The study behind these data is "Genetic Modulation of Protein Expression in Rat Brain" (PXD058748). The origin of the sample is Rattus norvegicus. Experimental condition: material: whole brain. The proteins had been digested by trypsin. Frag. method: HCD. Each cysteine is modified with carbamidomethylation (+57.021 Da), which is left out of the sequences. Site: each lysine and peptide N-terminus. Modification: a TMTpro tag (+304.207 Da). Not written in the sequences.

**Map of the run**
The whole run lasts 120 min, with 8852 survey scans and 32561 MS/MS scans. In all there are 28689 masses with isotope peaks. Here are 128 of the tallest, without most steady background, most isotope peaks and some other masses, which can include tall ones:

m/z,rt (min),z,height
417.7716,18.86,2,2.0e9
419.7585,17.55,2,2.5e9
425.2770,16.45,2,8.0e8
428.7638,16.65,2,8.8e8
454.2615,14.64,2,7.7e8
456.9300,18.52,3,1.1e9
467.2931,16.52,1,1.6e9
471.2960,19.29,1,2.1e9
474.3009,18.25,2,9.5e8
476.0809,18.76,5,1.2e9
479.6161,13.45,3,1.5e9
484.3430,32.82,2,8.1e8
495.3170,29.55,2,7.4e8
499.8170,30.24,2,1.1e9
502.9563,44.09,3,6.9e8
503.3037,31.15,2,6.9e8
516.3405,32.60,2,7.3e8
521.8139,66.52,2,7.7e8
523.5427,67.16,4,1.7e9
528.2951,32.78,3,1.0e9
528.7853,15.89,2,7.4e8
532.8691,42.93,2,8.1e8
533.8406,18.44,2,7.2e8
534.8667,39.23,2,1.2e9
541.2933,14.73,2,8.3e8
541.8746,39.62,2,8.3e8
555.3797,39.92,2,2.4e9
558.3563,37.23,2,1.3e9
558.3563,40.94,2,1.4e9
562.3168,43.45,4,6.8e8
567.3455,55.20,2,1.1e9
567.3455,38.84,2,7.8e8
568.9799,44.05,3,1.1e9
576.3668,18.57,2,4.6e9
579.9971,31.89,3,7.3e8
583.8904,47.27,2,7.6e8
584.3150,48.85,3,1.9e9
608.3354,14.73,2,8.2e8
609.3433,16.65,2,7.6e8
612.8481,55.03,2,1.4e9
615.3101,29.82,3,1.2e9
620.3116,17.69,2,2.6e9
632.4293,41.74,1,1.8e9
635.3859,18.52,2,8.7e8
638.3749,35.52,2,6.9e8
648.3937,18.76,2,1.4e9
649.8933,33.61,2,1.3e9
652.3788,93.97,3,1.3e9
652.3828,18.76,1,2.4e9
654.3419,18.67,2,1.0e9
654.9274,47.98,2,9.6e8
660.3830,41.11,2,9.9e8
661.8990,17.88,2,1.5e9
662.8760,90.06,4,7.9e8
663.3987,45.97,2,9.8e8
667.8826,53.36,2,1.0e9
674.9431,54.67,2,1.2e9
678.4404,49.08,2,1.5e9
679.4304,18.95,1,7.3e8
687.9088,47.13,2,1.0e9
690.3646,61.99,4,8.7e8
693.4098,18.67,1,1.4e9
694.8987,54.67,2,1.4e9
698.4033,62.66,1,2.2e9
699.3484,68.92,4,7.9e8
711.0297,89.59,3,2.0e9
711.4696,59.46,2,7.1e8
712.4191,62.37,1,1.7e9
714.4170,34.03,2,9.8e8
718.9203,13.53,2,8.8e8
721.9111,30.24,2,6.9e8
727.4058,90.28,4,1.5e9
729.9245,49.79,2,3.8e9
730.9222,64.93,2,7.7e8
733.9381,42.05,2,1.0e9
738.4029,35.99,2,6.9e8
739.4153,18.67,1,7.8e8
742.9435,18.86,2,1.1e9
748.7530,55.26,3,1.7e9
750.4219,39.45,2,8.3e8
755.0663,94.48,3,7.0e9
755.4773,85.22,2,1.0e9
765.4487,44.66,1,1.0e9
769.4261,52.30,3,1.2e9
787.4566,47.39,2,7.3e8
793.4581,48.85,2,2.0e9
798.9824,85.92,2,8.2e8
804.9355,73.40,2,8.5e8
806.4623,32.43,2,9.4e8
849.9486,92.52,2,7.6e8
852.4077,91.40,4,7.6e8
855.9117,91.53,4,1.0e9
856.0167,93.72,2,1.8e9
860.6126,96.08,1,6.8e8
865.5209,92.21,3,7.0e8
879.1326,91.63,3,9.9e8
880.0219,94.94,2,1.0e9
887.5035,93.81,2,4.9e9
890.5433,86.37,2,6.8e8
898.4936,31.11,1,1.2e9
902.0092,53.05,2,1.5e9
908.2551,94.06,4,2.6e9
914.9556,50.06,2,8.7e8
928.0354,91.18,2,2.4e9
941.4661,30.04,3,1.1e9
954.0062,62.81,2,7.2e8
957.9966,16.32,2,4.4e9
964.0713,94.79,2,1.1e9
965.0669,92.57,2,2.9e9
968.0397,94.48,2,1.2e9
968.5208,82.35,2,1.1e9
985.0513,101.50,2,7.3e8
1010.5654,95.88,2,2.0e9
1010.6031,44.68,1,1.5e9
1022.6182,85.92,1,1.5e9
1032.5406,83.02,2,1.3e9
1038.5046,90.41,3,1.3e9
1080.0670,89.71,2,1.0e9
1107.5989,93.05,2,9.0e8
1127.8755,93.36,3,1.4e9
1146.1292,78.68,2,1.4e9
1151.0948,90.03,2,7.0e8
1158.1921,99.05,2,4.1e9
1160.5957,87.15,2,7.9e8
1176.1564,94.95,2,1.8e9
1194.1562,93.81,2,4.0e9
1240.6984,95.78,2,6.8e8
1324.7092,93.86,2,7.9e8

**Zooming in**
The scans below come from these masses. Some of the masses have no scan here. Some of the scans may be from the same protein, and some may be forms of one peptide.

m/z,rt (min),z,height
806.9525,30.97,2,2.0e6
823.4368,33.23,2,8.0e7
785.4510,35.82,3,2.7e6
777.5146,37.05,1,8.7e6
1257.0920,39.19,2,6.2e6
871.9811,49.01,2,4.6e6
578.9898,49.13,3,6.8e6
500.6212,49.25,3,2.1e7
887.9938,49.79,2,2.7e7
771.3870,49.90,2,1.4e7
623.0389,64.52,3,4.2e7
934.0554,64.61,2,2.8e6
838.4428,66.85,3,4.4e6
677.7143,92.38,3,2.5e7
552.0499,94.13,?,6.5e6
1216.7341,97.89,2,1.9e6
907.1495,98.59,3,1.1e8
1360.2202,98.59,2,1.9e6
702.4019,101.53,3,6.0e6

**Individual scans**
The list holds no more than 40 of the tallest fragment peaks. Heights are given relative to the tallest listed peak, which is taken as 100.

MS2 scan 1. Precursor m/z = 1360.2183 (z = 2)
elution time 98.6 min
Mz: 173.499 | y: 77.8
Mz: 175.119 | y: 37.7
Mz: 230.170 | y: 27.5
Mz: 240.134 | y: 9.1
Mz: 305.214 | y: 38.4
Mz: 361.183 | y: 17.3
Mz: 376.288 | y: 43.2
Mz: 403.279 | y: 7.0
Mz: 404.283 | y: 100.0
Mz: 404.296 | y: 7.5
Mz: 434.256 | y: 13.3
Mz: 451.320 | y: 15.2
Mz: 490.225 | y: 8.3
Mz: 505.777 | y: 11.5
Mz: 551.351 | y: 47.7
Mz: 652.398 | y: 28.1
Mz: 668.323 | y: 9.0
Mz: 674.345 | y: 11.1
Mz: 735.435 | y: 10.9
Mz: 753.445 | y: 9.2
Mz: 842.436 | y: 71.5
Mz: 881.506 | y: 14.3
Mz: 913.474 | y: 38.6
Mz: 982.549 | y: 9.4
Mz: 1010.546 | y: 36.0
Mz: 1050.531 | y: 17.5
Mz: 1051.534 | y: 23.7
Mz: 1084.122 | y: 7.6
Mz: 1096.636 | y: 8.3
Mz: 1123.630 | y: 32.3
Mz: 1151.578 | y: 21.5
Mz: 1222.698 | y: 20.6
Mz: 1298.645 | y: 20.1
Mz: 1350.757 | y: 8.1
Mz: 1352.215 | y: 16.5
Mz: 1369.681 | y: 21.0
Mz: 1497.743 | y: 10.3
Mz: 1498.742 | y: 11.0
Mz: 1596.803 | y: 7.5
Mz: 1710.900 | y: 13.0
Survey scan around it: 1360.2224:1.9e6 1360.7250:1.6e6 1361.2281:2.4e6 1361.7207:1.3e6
Peak labels: 175.12: y1+ | 240.13: int APA | 305.21: intact tag | 361.18: y3+ | 376.29: a1+ | 404.28: b1+ | 490.23: y4+ | 551.35: b2+ | 652.40: b3+ | 674.35: y6+ | 735.44: b4-H2O+ | 753.45: b4+ | 842.44: y8+ | 881.51: b5+ | 913.47: y9+ | 982.55: a6+ | 1010.55: b6+ | 1050.53: y10+ | 1123.63: b7+ | 1151.58: y11+ | 1222.70: b8+ | 1298.65: y12+ | 1350.76: b9+ | 1369.68: y13+ | 1497.74: y14+ | 1498.74: y14+ iso1 | 1596.80: y15+
Hits:
1. VFTTQELVQAFTHAPAALEADR - 99%
Source protein: Activator of 90 kDa heat shock protein ATPase homolog 1 (Ahsa1, M0R811)

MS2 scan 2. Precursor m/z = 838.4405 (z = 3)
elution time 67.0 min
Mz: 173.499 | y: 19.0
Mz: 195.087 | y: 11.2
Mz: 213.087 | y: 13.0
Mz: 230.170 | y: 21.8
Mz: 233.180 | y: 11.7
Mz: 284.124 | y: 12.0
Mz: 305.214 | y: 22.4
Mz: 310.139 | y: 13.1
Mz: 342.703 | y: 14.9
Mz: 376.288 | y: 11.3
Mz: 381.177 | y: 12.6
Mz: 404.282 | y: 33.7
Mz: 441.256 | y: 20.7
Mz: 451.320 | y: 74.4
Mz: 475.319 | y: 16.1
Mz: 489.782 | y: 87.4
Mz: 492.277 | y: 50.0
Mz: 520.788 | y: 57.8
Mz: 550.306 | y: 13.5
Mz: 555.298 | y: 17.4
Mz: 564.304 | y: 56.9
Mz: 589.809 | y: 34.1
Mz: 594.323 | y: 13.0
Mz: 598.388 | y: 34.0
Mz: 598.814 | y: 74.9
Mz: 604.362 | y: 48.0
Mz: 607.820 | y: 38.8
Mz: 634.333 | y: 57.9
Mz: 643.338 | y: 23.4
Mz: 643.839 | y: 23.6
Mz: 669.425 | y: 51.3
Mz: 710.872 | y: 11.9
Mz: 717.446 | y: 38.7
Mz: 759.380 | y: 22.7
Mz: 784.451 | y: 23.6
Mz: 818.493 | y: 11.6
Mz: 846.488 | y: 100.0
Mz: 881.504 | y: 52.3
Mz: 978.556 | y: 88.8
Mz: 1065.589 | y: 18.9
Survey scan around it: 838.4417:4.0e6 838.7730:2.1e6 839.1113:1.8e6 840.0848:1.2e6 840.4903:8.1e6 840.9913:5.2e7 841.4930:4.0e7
Peak labels: 195.09: int HG | 213.09: int PD | 284.12: int PDA | 305.21: intact tag | 310.14: int PPD | 376.29: a1+ | 381.18: int PPDA | 404.28: b1+ | 441.26: y5++ | 451.32: y1+ | 475.32: b2+ | 489.78: y6++ | 492.28: b6++ | 520.79: b7++ | 555.30: b8-H2O++ | 564.30: b8++ | 598.39: y2+ | 598.81: b9-H2O++ | 604.36: b3+ | 607.82: b9++ | 634.33: b10-H2O++ | 643.34: b10++ | 643.84: b10++ iso1 | 669.43: y3+ | 717.45: b4+ | 759.38: b12-H2O++ | 784.45: y4+ | 818.49: a5+ | 846.49: b5+ | 881.50: y5+ | 978.56: y6+ | 1065.59: y7+
Hits:
1. VAELEHGSSAYSPPDAFK - 99%
Source protein: Neuronal pentraxin receptor (Nptxr, O35764)

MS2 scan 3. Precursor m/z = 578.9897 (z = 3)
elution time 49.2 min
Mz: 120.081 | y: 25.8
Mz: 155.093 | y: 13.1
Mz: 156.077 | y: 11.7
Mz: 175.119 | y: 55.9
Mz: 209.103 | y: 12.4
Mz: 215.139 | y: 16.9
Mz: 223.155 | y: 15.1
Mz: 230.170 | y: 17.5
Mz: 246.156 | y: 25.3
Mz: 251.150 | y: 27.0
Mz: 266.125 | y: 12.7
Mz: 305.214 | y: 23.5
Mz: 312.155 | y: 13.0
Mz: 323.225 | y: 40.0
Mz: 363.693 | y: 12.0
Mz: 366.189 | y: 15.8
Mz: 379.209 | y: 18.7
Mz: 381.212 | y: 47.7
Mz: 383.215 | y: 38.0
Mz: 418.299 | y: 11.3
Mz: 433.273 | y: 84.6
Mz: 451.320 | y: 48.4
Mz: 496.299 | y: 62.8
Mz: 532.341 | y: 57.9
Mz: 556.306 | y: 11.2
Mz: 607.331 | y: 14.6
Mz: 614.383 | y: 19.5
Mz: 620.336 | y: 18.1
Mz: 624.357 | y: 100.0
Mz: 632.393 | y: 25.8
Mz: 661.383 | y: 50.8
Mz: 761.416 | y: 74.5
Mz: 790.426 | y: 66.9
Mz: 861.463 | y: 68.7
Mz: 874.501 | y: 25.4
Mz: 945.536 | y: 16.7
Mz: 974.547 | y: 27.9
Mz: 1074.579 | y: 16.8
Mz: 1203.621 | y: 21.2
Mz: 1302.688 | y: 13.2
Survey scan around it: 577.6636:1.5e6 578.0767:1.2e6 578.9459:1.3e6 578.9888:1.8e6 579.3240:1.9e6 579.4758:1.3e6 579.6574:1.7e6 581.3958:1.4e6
Peak labels: 175.12: y1+ | 209.10: int HA | 223.16: int LH-CO | 246.16: y2+ | 251.15: int LH | 266.13: int HQ | 305.21: intact tag | 366.19: y3-NH3+ | 379.21: int LHQ | 381.21: y6++ | 383.22: y3+ | 433.27: b1+ | 496.30: y4+ | 532.34: b2+ | 556.31: b7++ | 607.33: y5-NH3+ | 620.34: b8++ | 624.36: y5+ | 661.38: b3+ | 761.42: y6+ | 790.43: b4+ | 861.46: b5+ | 874.50: y7+ | 945.54: y8+ | 974.55: b6+ | 1074.58: y9+ | 1203.62: y10+ | 1302.69: y11+
Hits:
1. QVEEALHQLHAR - 99%
Source protein: 26S proteasome non-ATPase regulatory subunit 9 (Psmd9, Q9WTV5)

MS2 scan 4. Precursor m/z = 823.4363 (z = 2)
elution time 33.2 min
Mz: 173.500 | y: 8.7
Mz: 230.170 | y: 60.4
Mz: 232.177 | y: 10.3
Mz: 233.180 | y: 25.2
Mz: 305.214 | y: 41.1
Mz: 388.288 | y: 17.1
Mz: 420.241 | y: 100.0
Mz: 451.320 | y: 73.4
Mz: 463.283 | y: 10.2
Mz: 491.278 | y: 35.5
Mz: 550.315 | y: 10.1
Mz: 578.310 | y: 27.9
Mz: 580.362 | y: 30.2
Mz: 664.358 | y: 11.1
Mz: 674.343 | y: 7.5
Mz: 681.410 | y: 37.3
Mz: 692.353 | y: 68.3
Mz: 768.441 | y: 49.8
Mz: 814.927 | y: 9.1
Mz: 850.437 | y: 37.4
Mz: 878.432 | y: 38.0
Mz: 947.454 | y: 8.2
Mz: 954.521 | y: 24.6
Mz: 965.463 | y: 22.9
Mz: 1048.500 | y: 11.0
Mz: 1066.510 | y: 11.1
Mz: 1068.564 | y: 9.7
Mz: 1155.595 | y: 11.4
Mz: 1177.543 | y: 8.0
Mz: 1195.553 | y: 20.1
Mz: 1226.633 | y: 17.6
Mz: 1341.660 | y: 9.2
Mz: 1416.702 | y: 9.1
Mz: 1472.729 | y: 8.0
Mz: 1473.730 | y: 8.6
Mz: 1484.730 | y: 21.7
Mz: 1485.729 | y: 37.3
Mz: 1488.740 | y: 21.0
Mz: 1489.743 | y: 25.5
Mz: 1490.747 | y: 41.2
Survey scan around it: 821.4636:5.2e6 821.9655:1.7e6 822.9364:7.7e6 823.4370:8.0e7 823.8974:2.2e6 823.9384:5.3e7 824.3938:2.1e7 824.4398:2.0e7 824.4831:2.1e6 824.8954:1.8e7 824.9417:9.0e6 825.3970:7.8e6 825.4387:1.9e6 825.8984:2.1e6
Peak labels: 305.21: intact tag | 420.24: b1+ | 451.32: y1+ | 463.28: a2+ | 491.28: b2+ | 550.32: a3+ | 578.31: b3+ | 580.36: y2+ | 664.36: a4+ | 674.34: b4-H2O+ | 681.41: y3+ | 692.35: b4+ | 768.44: y4+ | 814.93: parent-NH3++ | 850.44: a5+ | 878.43: b5+ | 947.45: b6-H2O+ | 954.52: y5+ | 965.46: b6+ | 1048.50: b7-H2O+ | 1066.51: b7+ | 1068.56: y6+ | 1155.60: y7+ | 1177.54: b8-H2O+ | 1195.55: b8+ | 1226.63: y8+
Hits:
1. DASNWSTEK - 99%
Source protein: Activator of 90 kDa heat shock protein ATPase homolog 1 (Ahsa1, M0R811)

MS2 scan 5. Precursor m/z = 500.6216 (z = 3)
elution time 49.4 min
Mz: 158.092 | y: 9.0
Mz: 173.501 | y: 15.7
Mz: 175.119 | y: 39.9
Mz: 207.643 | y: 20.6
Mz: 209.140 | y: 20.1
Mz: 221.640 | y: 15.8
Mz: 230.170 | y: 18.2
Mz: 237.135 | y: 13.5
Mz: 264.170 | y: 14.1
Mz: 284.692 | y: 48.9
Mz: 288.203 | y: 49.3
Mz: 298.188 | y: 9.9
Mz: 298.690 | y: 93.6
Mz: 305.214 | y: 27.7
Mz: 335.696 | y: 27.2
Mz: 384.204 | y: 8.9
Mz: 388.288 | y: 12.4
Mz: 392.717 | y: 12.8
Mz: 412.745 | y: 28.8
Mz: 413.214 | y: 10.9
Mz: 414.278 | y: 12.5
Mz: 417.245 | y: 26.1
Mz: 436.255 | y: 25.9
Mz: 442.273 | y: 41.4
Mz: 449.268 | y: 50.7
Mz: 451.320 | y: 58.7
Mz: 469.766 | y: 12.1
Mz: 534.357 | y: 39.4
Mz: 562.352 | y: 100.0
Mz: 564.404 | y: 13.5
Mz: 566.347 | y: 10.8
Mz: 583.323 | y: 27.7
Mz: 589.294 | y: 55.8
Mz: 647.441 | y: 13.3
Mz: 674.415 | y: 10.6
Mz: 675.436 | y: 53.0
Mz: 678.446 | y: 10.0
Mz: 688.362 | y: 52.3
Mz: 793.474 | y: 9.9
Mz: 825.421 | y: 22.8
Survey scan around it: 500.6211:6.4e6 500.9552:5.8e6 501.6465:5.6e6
Peak labels: 158.09: y1-NH3+ | 175.12: y1+ | 209.14: int HV-CO | 237.14: int HV | 288.20: y2+ | 305.21: intact tag | 413.21: y7++ | 417.25: y3+ | 449.27: b2+ | 534.36: a3+ | 562.35: b3+ | 589.29: y5+ | 647.44: a4+ | 675.44: b4+ | 688.36: y6+ | 825.42: y7+
Hits:
1. SGLIHVGDELR - 99%
Source protein: MAGUK p55 subfamily member 7 (Mpp7, Q5U2Y3)

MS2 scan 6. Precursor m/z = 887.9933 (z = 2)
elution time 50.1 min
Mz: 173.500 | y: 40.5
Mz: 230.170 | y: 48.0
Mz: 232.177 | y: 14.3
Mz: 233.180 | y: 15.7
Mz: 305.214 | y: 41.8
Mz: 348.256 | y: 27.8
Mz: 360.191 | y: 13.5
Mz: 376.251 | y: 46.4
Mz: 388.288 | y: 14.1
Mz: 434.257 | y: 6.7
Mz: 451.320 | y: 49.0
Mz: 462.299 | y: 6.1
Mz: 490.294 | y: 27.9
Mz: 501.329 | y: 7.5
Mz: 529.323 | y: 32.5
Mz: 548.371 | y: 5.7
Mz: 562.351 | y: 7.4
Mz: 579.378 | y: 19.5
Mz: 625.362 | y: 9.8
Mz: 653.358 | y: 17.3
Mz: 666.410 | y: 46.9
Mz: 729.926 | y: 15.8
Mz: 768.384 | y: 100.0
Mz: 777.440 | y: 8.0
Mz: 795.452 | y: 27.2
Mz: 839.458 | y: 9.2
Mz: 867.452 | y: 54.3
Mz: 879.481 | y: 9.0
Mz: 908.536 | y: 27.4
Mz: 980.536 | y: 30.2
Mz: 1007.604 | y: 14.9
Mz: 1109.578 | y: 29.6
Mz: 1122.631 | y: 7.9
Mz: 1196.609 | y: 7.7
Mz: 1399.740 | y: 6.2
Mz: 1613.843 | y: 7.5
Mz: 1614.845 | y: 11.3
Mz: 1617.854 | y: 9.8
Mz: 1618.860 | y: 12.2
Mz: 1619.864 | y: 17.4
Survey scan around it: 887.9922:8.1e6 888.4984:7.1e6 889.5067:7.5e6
Peak labels: 305.21: intact tag | 348.26: a1+ | 376.25: b1+ | 451.32: y1+ | 462.30: a2+ | 490.29: b2+ | 562.35: y2-NH3+ | 579.38: y2+ | 625.36: a3+ | 653.36: b3+ | 666.41: y3+ | 768.38: b4+ | 777.44: y4-H2O+ | 795.45: y4+ | 839.46: a5+ | 867.45: b5+ | 879.48: parent-NH3++ | 908.54: y5+ | 980.54: b6+ | 1007.60: y6+ | 1109.58: b7+ | 1122.63: y7+ | 1196.61: b8+ | 1399.74: y9+
Hits:
1. ANYDVLESQK - 99%
Source protein: 26S proteasome non-ATPase regulatory subunit 9 (Psmd9, Q9WTV5)

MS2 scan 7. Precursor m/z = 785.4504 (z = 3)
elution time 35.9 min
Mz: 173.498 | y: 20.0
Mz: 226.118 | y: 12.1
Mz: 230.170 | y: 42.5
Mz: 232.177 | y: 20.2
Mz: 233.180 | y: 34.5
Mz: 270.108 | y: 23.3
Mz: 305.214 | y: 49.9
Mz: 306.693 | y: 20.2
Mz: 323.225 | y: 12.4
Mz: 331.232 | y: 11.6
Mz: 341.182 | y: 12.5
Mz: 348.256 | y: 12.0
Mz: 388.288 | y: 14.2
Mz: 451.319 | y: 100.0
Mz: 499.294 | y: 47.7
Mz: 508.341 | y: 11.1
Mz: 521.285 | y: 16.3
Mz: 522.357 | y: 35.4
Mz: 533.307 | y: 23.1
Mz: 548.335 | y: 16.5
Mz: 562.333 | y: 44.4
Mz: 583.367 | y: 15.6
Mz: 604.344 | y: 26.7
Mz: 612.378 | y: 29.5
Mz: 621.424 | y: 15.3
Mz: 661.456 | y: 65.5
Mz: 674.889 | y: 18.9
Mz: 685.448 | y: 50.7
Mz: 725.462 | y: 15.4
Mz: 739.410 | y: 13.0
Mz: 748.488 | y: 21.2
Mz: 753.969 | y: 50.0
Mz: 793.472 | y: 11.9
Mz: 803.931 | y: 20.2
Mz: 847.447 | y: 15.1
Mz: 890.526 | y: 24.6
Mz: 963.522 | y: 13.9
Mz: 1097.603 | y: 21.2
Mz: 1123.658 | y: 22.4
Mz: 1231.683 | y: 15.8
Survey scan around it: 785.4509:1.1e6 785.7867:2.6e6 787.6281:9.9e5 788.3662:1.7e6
Peak labels: 305.21: intact tag | 331.23: y3++ | 451.32: y1+ | 562.33: b5++ | 661.46: y3+ | 674.89: b7++ | 739.41: b8++ | 748.49: y4+ | 803.93: b9++ | 847.45: b10++ | 1123.66: b5+ | 1231.68: y8+
Hits:
1. KAEGEPQEESPLK - 99%
Source protein: Mitochondrial fission regulator (Q7TP73)
Probably mixed in: GHIISDGGCTCPGDVAK, charge 3, m/z 784.74; its peaks: 499.29: b2+ | 522.36: y2+ | 612.38: b3+ | 621.42: y3+ | 725.46: b4+ | 793.47: y5+ | 890.53: y6+

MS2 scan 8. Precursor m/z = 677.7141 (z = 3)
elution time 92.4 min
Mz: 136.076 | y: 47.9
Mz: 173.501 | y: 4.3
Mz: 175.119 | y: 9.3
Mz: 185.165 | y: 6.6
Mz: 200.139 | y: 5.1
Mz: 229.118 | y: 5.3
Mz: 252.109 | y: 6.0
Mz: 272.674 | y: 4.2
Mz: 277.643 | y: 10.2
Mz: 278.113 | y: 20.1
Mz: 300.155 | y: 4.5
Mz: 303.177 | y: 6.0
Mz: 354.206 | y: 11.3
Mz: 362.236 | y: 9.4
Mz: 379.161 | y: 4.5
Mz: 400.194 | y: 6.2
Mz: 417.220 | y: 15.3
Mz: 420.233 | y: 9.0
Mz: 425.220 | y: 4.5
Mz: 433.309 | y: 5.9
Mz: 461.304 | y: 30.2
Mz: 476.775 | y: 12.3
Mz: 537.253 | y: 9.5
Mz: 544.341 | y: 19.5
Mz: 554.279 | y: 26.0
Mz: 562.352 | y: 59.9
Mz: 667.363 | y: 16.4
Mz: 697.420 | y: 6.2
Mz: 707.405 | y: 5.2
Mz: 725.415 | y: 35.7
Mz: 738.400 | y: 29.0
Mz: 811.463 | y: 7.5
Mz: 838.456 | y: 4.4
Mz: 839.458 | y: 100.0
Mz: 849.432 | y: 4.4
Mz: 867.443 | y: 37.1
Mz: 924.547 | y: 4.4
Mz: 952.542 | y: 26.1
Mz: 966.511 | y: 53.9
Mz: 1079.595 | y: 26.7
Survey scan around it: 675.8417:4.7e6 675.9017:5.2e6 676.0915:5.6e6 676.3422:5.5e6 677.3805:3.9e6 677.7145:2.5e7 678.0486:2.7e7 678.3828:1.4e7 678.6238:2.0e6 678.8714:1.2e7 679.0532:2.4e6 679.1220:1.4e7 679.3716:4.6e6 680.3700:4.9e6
Peak labels: 136.08: Y immonium | 175.12: y1+ | 229.12: int VE | 252.11: int HN | 277.64: y4++ | 278.11: int YN | 300.16: int VEA | 303.18: y2+ | 362.24: b1+ | 379.16: int TYN | 400.19: y3-NH3+ | 417.22: y3+ | 425.22: y7-H2O++ | 433.31: a2+ | 461.30: b2+ | 537.25: y4-NH3+ | 544.34: b3-H2O+ | 554.28: y4+ | 562.35: b3+ | 667.36: y5+ | 697.42: a4+ | 707.41: b4-H2O+ | 725.42: b4+ | 738.40: y6+ | 811.46: a5+ | 839.46: b5+ | 849.43: y7-H2O+ | 867.44: y7+ | 924.55: a6+ | 952.54: b6+ | 966.51: y8+ | 1079.60: y9+
Hits:
1. GVTYNIIVEALHNQR - 99%
Source protein: Fibronectin (Fn1, P04937)

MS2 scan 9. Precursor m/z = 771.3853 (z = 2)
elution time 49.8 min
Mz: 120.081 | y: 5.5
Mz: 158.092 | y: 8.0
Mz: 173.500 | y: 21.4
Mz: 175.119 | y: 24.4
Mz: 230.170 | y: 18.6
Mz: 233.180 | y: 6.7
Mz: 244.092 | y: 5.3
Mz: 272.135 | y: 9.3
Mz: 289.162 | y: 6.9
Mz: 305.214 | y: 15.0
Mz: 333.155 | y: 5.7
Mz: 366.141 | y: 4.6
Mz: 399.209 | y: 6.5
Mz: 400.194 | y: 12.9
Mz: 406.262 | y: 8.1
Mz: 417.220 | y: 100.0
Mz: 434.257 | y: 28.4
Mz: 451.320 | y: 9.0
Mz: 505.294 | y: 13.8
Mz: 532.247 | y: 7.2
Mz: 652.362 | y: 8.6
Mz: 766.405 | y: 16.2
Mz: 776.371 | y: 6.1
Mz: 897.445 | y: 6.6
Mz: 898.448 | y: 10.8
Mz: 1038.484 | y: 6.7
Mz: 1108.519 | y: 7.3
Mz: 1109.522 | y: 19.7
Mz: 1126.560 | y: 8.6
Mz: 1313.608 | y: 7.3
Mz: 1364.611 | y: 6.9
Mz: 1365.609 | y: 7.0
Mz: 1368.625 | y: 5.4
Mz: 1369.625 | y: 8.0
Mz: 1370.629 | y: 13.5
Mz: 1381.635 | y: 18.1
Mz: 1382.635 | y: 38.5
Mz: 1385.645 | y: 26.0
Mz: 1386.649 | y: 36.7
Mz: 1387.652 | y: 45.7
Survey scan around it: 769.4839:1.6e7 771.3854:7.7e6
Peak labels: 120.08: F immonium | 158.09: y1-NH3+ | 175.12: y1+ | 244.09: int DQ | 272.14: y2-NH3+ | 289.16: y2+ | 305.21: intact tag | 333.16: int AFN | 399.21: y3-H2O+ | 400.19: y3-NH3+ | 406.26: a1+ | 417.22: y3+ | 434.26: b1+ | 505.29: b2+ | 532.25: y4+ | 652.36: b3+ | 766.41: b4+ | 776.37: y6+ | 897.45: b5+ | 1108.52: y9+
Hits:
1. EAFNMIDQNR - 99%
Source protein: Myosin regulatory light chain RLC-A (Rlc-a, P13832) (or a close relative)

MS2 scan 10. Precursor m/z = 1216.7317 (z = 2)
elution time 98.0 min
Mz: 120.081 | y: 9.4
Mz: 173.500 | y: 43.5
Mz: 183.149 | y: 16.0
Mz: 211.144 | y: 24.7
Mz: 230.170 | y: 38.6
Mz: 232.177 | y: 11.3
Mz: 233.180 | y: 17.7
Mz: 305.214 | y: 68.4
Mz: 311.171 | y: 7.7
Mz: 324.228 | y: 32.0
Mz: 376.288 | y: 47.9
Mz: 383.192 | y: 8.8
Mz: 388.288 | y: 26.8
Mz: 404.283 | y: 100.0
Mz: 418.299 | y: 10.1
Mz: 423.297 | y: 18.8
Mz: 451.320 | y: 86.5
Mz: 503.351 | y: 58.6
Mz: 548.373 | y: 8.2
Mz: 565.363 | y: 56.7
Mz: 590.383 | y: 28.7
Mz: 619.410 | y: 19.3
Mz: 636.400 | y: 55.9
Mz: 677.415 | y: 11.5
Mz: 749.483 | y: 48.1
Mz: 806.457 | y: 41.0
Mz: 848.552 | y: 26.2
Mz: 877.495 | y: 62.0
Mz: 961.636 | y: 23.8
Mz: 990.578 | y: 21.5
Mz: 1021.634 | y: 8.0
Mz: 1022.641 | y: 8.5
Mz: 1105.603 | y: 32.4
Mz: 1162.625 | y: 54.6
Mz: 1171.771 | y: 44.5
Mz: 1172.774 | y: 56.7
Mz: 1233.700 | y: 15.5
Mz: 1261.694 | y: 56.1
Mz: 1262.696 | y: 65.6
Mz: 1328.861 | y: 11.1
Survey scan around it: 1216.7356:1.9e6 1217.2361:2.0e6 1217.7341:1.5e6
Peak labels: 183.15: int PI-CO | 211.14: int PI | 305.21: intact tag | 324.23: int PIL | 376.29: a1+ | 404.28: b1+ | 423.30: int VPIL | 451.32: y1+ | 503.35: b2+ | 565.36: y2+ | 590.38: b3+ | 636.40: y3+ | 677.42: b4+ | 749.48: y4+ | 806.46: b5+ | 848.55: y5+ | 877.50: b6+ | 961.64: y6+ | 990.58: b7+ | 1105.60: b8+ | 1162.63: b9+ | 1171.77: y8+ | 1172.77: y8+ iso1 | 1233.70: a10+ | 1261.69: b10+ | 1262.70: b10+ iso1
Hits:
1. VVSSEALDGVPILVLANK - 99%
Source protein: ADP-ribosylation factor-related protein 1 (Arfrp1, Q63055)

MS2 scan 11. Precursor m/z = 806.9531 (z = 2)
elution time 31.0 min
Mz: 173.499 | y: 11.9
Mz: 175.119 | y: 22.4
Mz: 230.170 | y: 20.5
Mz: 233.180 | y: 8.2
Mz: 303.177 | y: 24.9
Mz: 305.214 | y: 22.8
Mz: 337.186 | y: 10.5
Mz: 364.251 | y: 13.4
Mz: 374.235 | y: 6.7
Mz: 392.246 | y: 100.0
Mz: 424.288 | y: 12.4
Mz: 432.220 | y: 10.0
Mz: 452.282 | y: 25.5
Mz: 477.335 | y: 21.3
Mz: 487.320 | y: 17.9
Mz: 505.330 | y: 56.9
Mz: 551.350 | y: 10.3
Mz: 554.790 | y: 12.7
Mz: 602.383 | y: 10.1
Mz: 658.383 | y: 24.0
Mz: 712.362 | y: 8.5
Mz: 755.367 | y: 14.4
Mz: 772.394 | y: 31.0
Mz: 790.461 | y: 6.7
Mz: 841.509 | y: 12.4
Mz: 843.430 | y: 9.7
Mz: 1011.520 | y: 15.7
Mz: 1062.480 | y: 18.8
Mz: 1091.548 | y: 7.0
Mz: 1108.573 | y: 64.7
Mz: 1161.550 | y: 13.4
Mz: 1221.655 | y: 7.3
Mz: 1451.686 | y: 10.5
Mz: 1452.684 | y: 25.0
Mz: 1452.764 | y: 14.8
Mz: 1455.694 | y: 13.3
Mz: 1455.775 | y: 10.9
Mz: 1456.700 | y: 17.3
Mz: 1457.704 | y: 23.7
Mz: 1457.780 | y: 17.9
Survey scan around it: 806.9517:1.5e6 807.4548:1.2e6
Peak labels: 175.12: y1+ | 305.21: intact tag | 337.19: int PPAA | 364.25: a1+ | 392.25: b1+ | 477.34: a2+ | 487.32: b2-H2O+ | 505.33: b2+ | 554.79: y11++ | 602.38: b3+ | 755.37: y7-NH3+ | 772.39: y7+ | 841.51: b6+ | 843.43: y8+ | 1011.52: y10+ | 1091.55: y11-NH3+ | 1108.57: y11+ | 1221.66: y12+
Hits:
1. SLPPAAPPTTSNR - 99%
Source protein: Prolow-density lipoprotein receptor-related protein 1 (Lrp1, G3V928)

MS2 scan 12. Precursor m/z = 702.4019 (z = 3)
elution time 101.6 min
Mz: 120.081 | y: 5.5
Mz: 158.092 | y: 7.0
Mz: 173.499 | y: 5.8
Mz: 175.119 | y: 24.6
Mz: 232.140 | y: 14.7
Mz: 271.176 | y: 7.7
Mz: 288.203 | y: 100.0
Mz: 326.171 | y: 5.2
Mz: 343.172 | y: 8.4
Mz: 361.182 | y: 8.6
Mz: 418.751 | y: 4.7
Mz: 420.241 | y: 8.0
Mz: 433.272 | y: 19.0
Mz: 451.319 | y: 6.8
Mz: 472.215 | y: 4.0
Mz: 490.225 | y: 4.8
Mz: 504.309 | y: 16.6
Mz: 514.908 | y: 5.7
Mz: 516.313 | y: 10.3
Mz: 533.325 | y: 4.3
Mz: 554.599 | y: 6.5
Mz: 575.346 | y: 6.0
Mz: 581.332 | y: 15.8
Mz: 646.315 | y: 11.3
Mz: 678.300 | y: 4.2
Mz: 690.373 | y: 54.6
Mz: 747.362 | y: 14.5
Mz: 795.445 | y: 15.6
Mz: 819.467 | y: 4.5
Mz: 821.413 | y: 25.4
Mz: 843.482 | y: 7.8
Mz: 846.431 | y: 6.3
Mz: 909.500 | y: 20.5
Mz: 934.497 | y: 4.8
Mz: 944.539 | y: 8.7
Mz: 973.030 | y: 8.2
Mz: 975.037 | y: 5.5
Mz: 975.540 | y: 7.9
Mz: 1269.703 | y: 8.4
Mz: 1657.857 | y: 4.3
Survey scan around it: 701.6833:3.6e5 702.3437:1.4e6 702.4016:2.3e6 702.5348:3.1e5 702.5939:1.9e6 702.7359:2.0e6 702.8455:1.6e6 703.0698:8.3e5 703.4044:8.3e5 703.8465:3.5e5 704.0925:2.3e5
Peak labels: 120.08: F immonium | 158.09: y1-NH3+ | 175.12: y1+ | 271.18: y2-NH3+ | 288.20: y2+ | 326.17: int PLD | 418.75: b4++ | 420.24: b1+ | 516.31: y4+ | 533.33: b2+ | 581.33: b7++ | 795.45: b11++ | 819.47: b4-NH3+ | 843.48: y14++ | 909.50: b13++ | 944.54: y8+ | 1269.70: y11+
Hits:
1. DIFRPLDILSDLDLR - 99%
Source protein: Leucine-rich repeat LGI family, member 3 (Lgi3, D3ZN61)

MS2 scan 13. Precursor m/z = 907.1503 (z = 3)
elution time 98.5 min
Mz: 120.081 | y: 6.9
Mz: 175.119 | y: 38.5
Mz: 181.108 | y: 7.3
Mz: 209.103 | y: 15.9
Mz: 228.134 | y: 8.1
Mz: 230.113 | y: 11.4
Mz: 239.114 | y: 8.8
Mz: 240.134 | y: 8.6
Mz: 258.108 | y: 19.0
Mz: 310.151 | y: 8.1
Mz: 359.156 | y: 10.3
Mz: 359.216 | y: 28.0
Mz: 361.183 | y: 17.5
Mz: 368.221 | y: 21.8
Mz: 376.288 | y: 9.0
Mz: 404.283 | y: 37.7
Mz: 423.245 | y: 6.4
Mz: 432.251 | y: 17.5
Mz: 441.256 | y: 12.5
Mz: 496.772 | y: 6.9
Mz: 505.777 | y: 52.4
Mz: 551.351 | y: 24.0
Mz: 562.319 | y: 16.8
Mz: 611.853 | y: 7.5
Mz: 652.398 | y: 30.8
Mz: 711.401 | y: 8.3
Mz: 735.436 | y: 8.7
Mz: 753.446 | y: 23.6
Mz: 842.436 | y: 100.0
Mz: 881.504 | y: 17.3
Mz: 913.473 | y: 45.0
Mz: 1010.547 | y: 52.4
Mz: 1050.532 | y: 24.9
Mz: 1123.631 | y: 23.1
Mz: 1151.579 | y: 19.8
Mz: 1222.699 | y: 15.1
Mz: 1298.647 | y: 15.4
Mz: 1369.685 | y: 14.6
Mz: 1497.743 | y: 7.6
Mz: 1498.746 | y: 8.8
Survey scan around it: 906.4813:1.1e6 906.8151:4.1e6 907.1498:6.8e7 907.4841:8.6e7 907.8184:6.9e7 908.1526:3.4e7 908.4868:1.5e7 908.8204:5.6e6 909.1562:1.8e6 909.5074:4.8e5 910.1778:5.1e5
The same neutral mass as scan 1, in a different charge state and at about the same time. The peaks in common include scan 1's y3+, y8+, y9+, y10+, y11+, y12+, y13+ and y14+.
Peak labels: 120.08: F immonium | 175.12: y1+ | 181.11: int HA-CO | 209.10: int HA | 228.13: int VQ | 230.11: int TQ | 239.11: int TH | 240.13: int APA | 258.11: int QE | 310.15: int THA | 359.16: int TQE | 361.18: y3+ | 376.29: a1+ | 404.28: b1+ | 551.35: b2+ | 652.40: b3+ | 735.44: b4-H2O+ | 753.45: b4+ | 842.44: y8+ | 881.50: b5+ | 913.47: y9+ | 1010.55: b6+ | 1050.53: y10+ | 1123.63: b7+ | 1151.58: y11+ | 1222.70: b8+ | 1298.65: y12+ | 1369.69: y13+ | 1497.74: y14+ | 1498.75: y14+ iso1
Hits:
1. VFTTQELVQAFTHAPAALEADR - 99%
Source protein: Activator of 90 kDa heat shock protein ATPase homolog 1 (Ahsa1, M0R811)

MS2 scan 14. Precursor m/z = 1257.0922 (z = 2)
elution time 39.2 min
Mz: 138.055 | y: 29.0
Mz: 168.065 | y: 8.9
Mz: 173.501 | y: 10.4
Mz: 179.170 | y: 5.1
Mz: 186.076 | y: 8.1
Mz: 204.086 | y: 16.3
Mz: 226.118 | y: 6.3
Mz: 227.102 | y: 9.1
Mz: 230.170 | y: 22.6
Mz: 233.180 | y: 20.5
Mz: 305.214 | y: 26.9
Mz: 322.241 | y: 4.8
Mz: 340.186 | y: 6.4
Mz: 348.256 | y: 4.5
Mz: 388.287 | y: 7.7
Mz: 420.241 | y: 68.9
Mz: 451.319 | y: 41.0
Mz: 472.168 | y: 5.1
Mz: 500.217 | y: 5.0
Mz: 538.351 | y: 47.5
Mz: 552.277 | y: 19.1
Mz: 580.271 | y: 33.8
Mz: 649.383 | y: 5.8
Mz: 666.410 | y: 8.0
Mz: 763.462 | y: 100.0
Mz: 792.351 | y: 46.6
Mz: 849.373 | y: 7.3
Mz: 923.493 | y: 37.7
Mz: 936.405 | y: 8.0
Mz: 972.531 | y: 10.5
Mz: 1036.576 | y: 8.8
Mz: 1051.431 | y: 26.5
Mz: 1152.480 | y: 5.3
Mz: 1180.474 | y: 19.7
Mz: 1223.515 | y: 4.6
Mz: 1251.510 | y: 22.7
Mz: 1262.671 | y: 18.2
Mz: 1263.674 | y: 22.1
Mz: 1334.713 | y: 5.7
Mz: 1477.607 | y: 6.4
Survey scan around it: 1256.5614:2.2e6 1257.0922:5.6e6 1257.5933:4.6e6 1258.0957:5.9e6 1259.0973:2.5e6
Peak labels: 226.12: int PQ | 227.10: int PE | 305.21: intact tag | 340.19: int PEI | 420.24: b1+ | 451.32: y1+ | 472.17: int PDGSD | 500.22: int PEIC | 538.35: y2+ | 552.28: a2+ | 580.27: b2+ | 649.38: y3-NH3+ | 666.41: y3+ | 763.46: y4+ | 792.35: b4+ | 849.37: b5+ | 923.49: y5+ | 936.41: b6+ | 1036.58: y6+ | 1051.43: b7+ | 1152.48: a8+ | 1180.47: b8+ | 1223.52: a9+ | 1251.51: b9+ | 1262.67: y8+ | 1263.67: y8+ iso1 | 1477.61: b11+
Hits:
1. DCPDGSDEAPEICPQSK - 99%
Source protein: Prolow-density lipoprotein receptor-related protein 1 (Lrp1, G3V928)

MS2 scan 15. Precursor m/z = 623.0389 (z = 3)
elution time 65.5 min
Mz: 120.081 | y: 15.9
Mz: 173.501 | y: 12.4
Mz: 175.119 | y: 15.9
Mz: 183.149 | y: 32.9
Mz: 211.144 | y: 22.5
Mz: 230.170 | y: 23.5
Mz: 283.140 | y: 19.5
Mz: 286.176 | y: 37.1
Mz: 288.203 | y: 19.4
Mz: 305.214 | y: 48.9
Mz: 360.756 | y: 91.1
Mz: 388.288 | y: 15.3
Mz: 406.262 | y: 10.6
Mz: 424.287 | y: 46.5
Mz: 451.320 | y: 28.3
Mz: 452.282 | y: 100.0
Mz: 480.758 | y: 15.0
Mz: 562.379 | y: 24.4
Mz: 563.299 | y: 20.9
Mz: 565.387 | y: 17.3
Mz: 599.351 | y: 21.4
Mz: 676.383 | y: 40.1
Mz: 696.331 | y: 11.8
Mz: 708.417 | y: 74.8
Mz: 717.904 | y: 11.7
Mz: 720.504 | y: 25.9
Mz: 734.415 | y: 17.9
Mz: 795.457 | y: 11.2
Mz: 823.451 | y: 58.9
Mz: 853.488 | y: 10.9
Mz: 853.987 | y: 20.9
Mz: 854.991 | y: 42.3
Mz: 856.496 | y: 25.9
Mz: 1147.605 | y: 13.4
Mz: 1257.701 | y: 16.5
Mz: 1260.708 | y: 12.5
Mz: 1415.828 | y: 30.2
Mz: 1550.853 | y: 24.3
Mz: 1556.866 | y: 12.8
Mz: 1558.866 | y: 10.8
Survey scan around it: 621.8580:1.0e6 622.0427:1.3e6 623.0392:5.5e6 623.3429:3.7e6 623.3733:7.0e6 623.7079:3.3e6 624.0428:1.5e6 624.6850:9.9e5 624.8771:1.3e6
Peak labels: 120.08: F immonium | 283.14: int PGQ | 305.21: intact tag | 360.76: y3++ | 424.29: a1+ | 451.32: y1+ | 452.28: b1+ | 708.42: y10++ | 720.50: y3+ | 734.42: b4+ | 1147.61: b8+ | 1415.83: y10+
Hits:
1. FPGQLNADLRK - 99%
Source protein: Tubulin beta-3 chain (Tubb3, Q4QRB4) (or a close relative)

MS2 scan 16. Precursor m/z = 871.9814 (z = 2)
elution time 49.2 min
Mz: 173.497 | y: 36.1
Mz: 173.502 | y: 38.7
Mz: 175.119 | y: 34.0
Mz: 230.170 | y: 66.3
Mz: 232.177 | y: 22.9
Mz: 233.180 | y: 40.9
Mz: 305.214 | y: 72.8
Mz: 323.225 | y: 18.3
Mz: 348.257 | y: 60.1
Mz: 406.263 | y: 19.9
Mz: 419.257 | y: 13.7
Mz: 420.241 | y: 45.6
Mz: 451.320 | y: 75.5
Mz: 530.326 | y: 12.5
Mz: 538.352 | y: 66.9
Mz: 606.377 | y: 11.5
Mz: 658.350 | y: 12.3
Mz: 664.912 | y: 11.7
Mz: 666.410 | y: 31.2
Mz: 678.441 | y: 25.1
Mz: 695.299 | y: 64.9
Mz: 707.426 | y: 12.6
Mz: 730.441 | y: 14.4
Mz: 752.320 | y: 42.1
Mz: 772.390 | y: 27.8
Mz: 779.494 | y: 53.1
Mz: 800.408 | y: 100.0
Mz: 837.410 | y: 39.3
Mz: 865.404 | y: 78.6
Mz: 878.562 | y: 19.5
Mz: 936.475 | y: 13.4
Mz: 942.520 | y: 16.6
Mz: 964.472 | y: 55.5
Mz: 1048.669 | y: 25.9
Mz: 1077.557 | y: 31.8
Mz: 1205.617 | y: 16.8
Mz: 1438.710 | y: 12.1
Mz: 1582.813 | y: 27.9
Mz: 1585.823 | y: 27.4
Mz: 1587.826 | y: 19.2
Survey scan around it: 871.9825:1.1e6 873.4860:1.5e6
Peak labels: 305.21: intact tag | 420.24: b1+ | 451.32: y1+ | 538.35: y2+ | 666.41: y3+ | 695.30: b3+ | 752.32: b4+ | 779.49: y4+ | 837.41: a5+ | 865.40: b5+ | 878.56: y5+ | 936.48: a6+ | 964.47: b6+ | 1048.67: y7+ | 1077.56: b7+ | 1205.62: b8+
Hits:
1. DCDGLVLQSK - 99%
Source protein: Netrin receptor UNC5C (Unc5c, Q761X5)

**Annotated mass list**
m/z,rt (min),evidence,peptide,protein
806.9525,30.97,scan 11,SLPPAAPPTTSNR,Lrp1
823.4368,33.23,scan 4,DASNWSTEK,Ahsa1
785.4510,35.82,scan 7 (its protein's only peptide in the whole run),KAEGEPQEESPLK,Mitochondrial fission regulator (Q7TP73) (rests on one peptide)
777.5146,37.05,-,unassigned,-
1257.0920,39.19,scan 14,DCPDGSDEAPEICPQSK,Lrp1
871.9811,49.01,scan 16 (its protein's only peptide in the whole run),DCDGLVLQSK,Unc5c (rests on one peptide)
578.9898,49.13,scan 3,QVEEALHQLHAR,Psmd9
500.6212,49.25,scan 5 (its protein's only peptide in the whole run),SGLIHVGDELR,Mpp7 (rests on one peptide)
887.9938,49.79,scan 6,ANYDVLESQK,Psmd9
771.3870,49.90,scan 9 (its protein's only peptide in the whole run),EAFNMIDQNR,Rlc-a (or a close relative) (rests on one peptide)
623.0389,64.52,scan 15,FPGQLNADLRK,Tubb3 (or a close relative)
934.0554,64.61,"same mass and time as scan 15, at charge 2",FPGQLNADLRK,Tubb3 (or a close relative)
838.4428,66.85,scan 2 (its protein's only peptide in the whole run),VAELEHGSSAYSPPDAFK,Nptxr (rests on one peptide)
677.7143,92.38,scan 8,GVTYNIIVEALHNQR,Fn1
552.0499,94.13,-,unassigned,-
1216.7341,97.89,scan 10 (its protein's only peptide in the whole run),VVSSEALDGVPILVLANK,Arfrp1 (rests on one peptide)
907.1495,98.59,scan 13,VFTTQELVQAFTHAPAALEADR,Ahsa1
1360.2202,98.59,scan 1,VFTTQELVQAFTHAPAALEADR,Ahsa1
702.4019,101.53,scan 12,DIFRPLDILSDLDLR,Lgi3

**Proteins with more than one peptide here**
- Scans 1, 4 and 13: 2 peptides of Activator of 90 kDa heat shock protein ATPase homolog 1 (Ahsa1, M0R811). These scans cover residues 31-39 and 225-246 of its 338 residues.
- Scans 3 and 6: 2 peptides of 26S proteasome non-ATPase regulatory subunit 9 (Psmd9, Q9WTV5). These scans cover residues 39-48 and 92-103 of its 222 residues.
- Scans 11 and 14: 2 peptides of Prolow-density lipoprotein receptor-related protein 1 (Lrp1, G3V928). These scans cover residues 53-69 and 3929-3941 of its 4545 residues.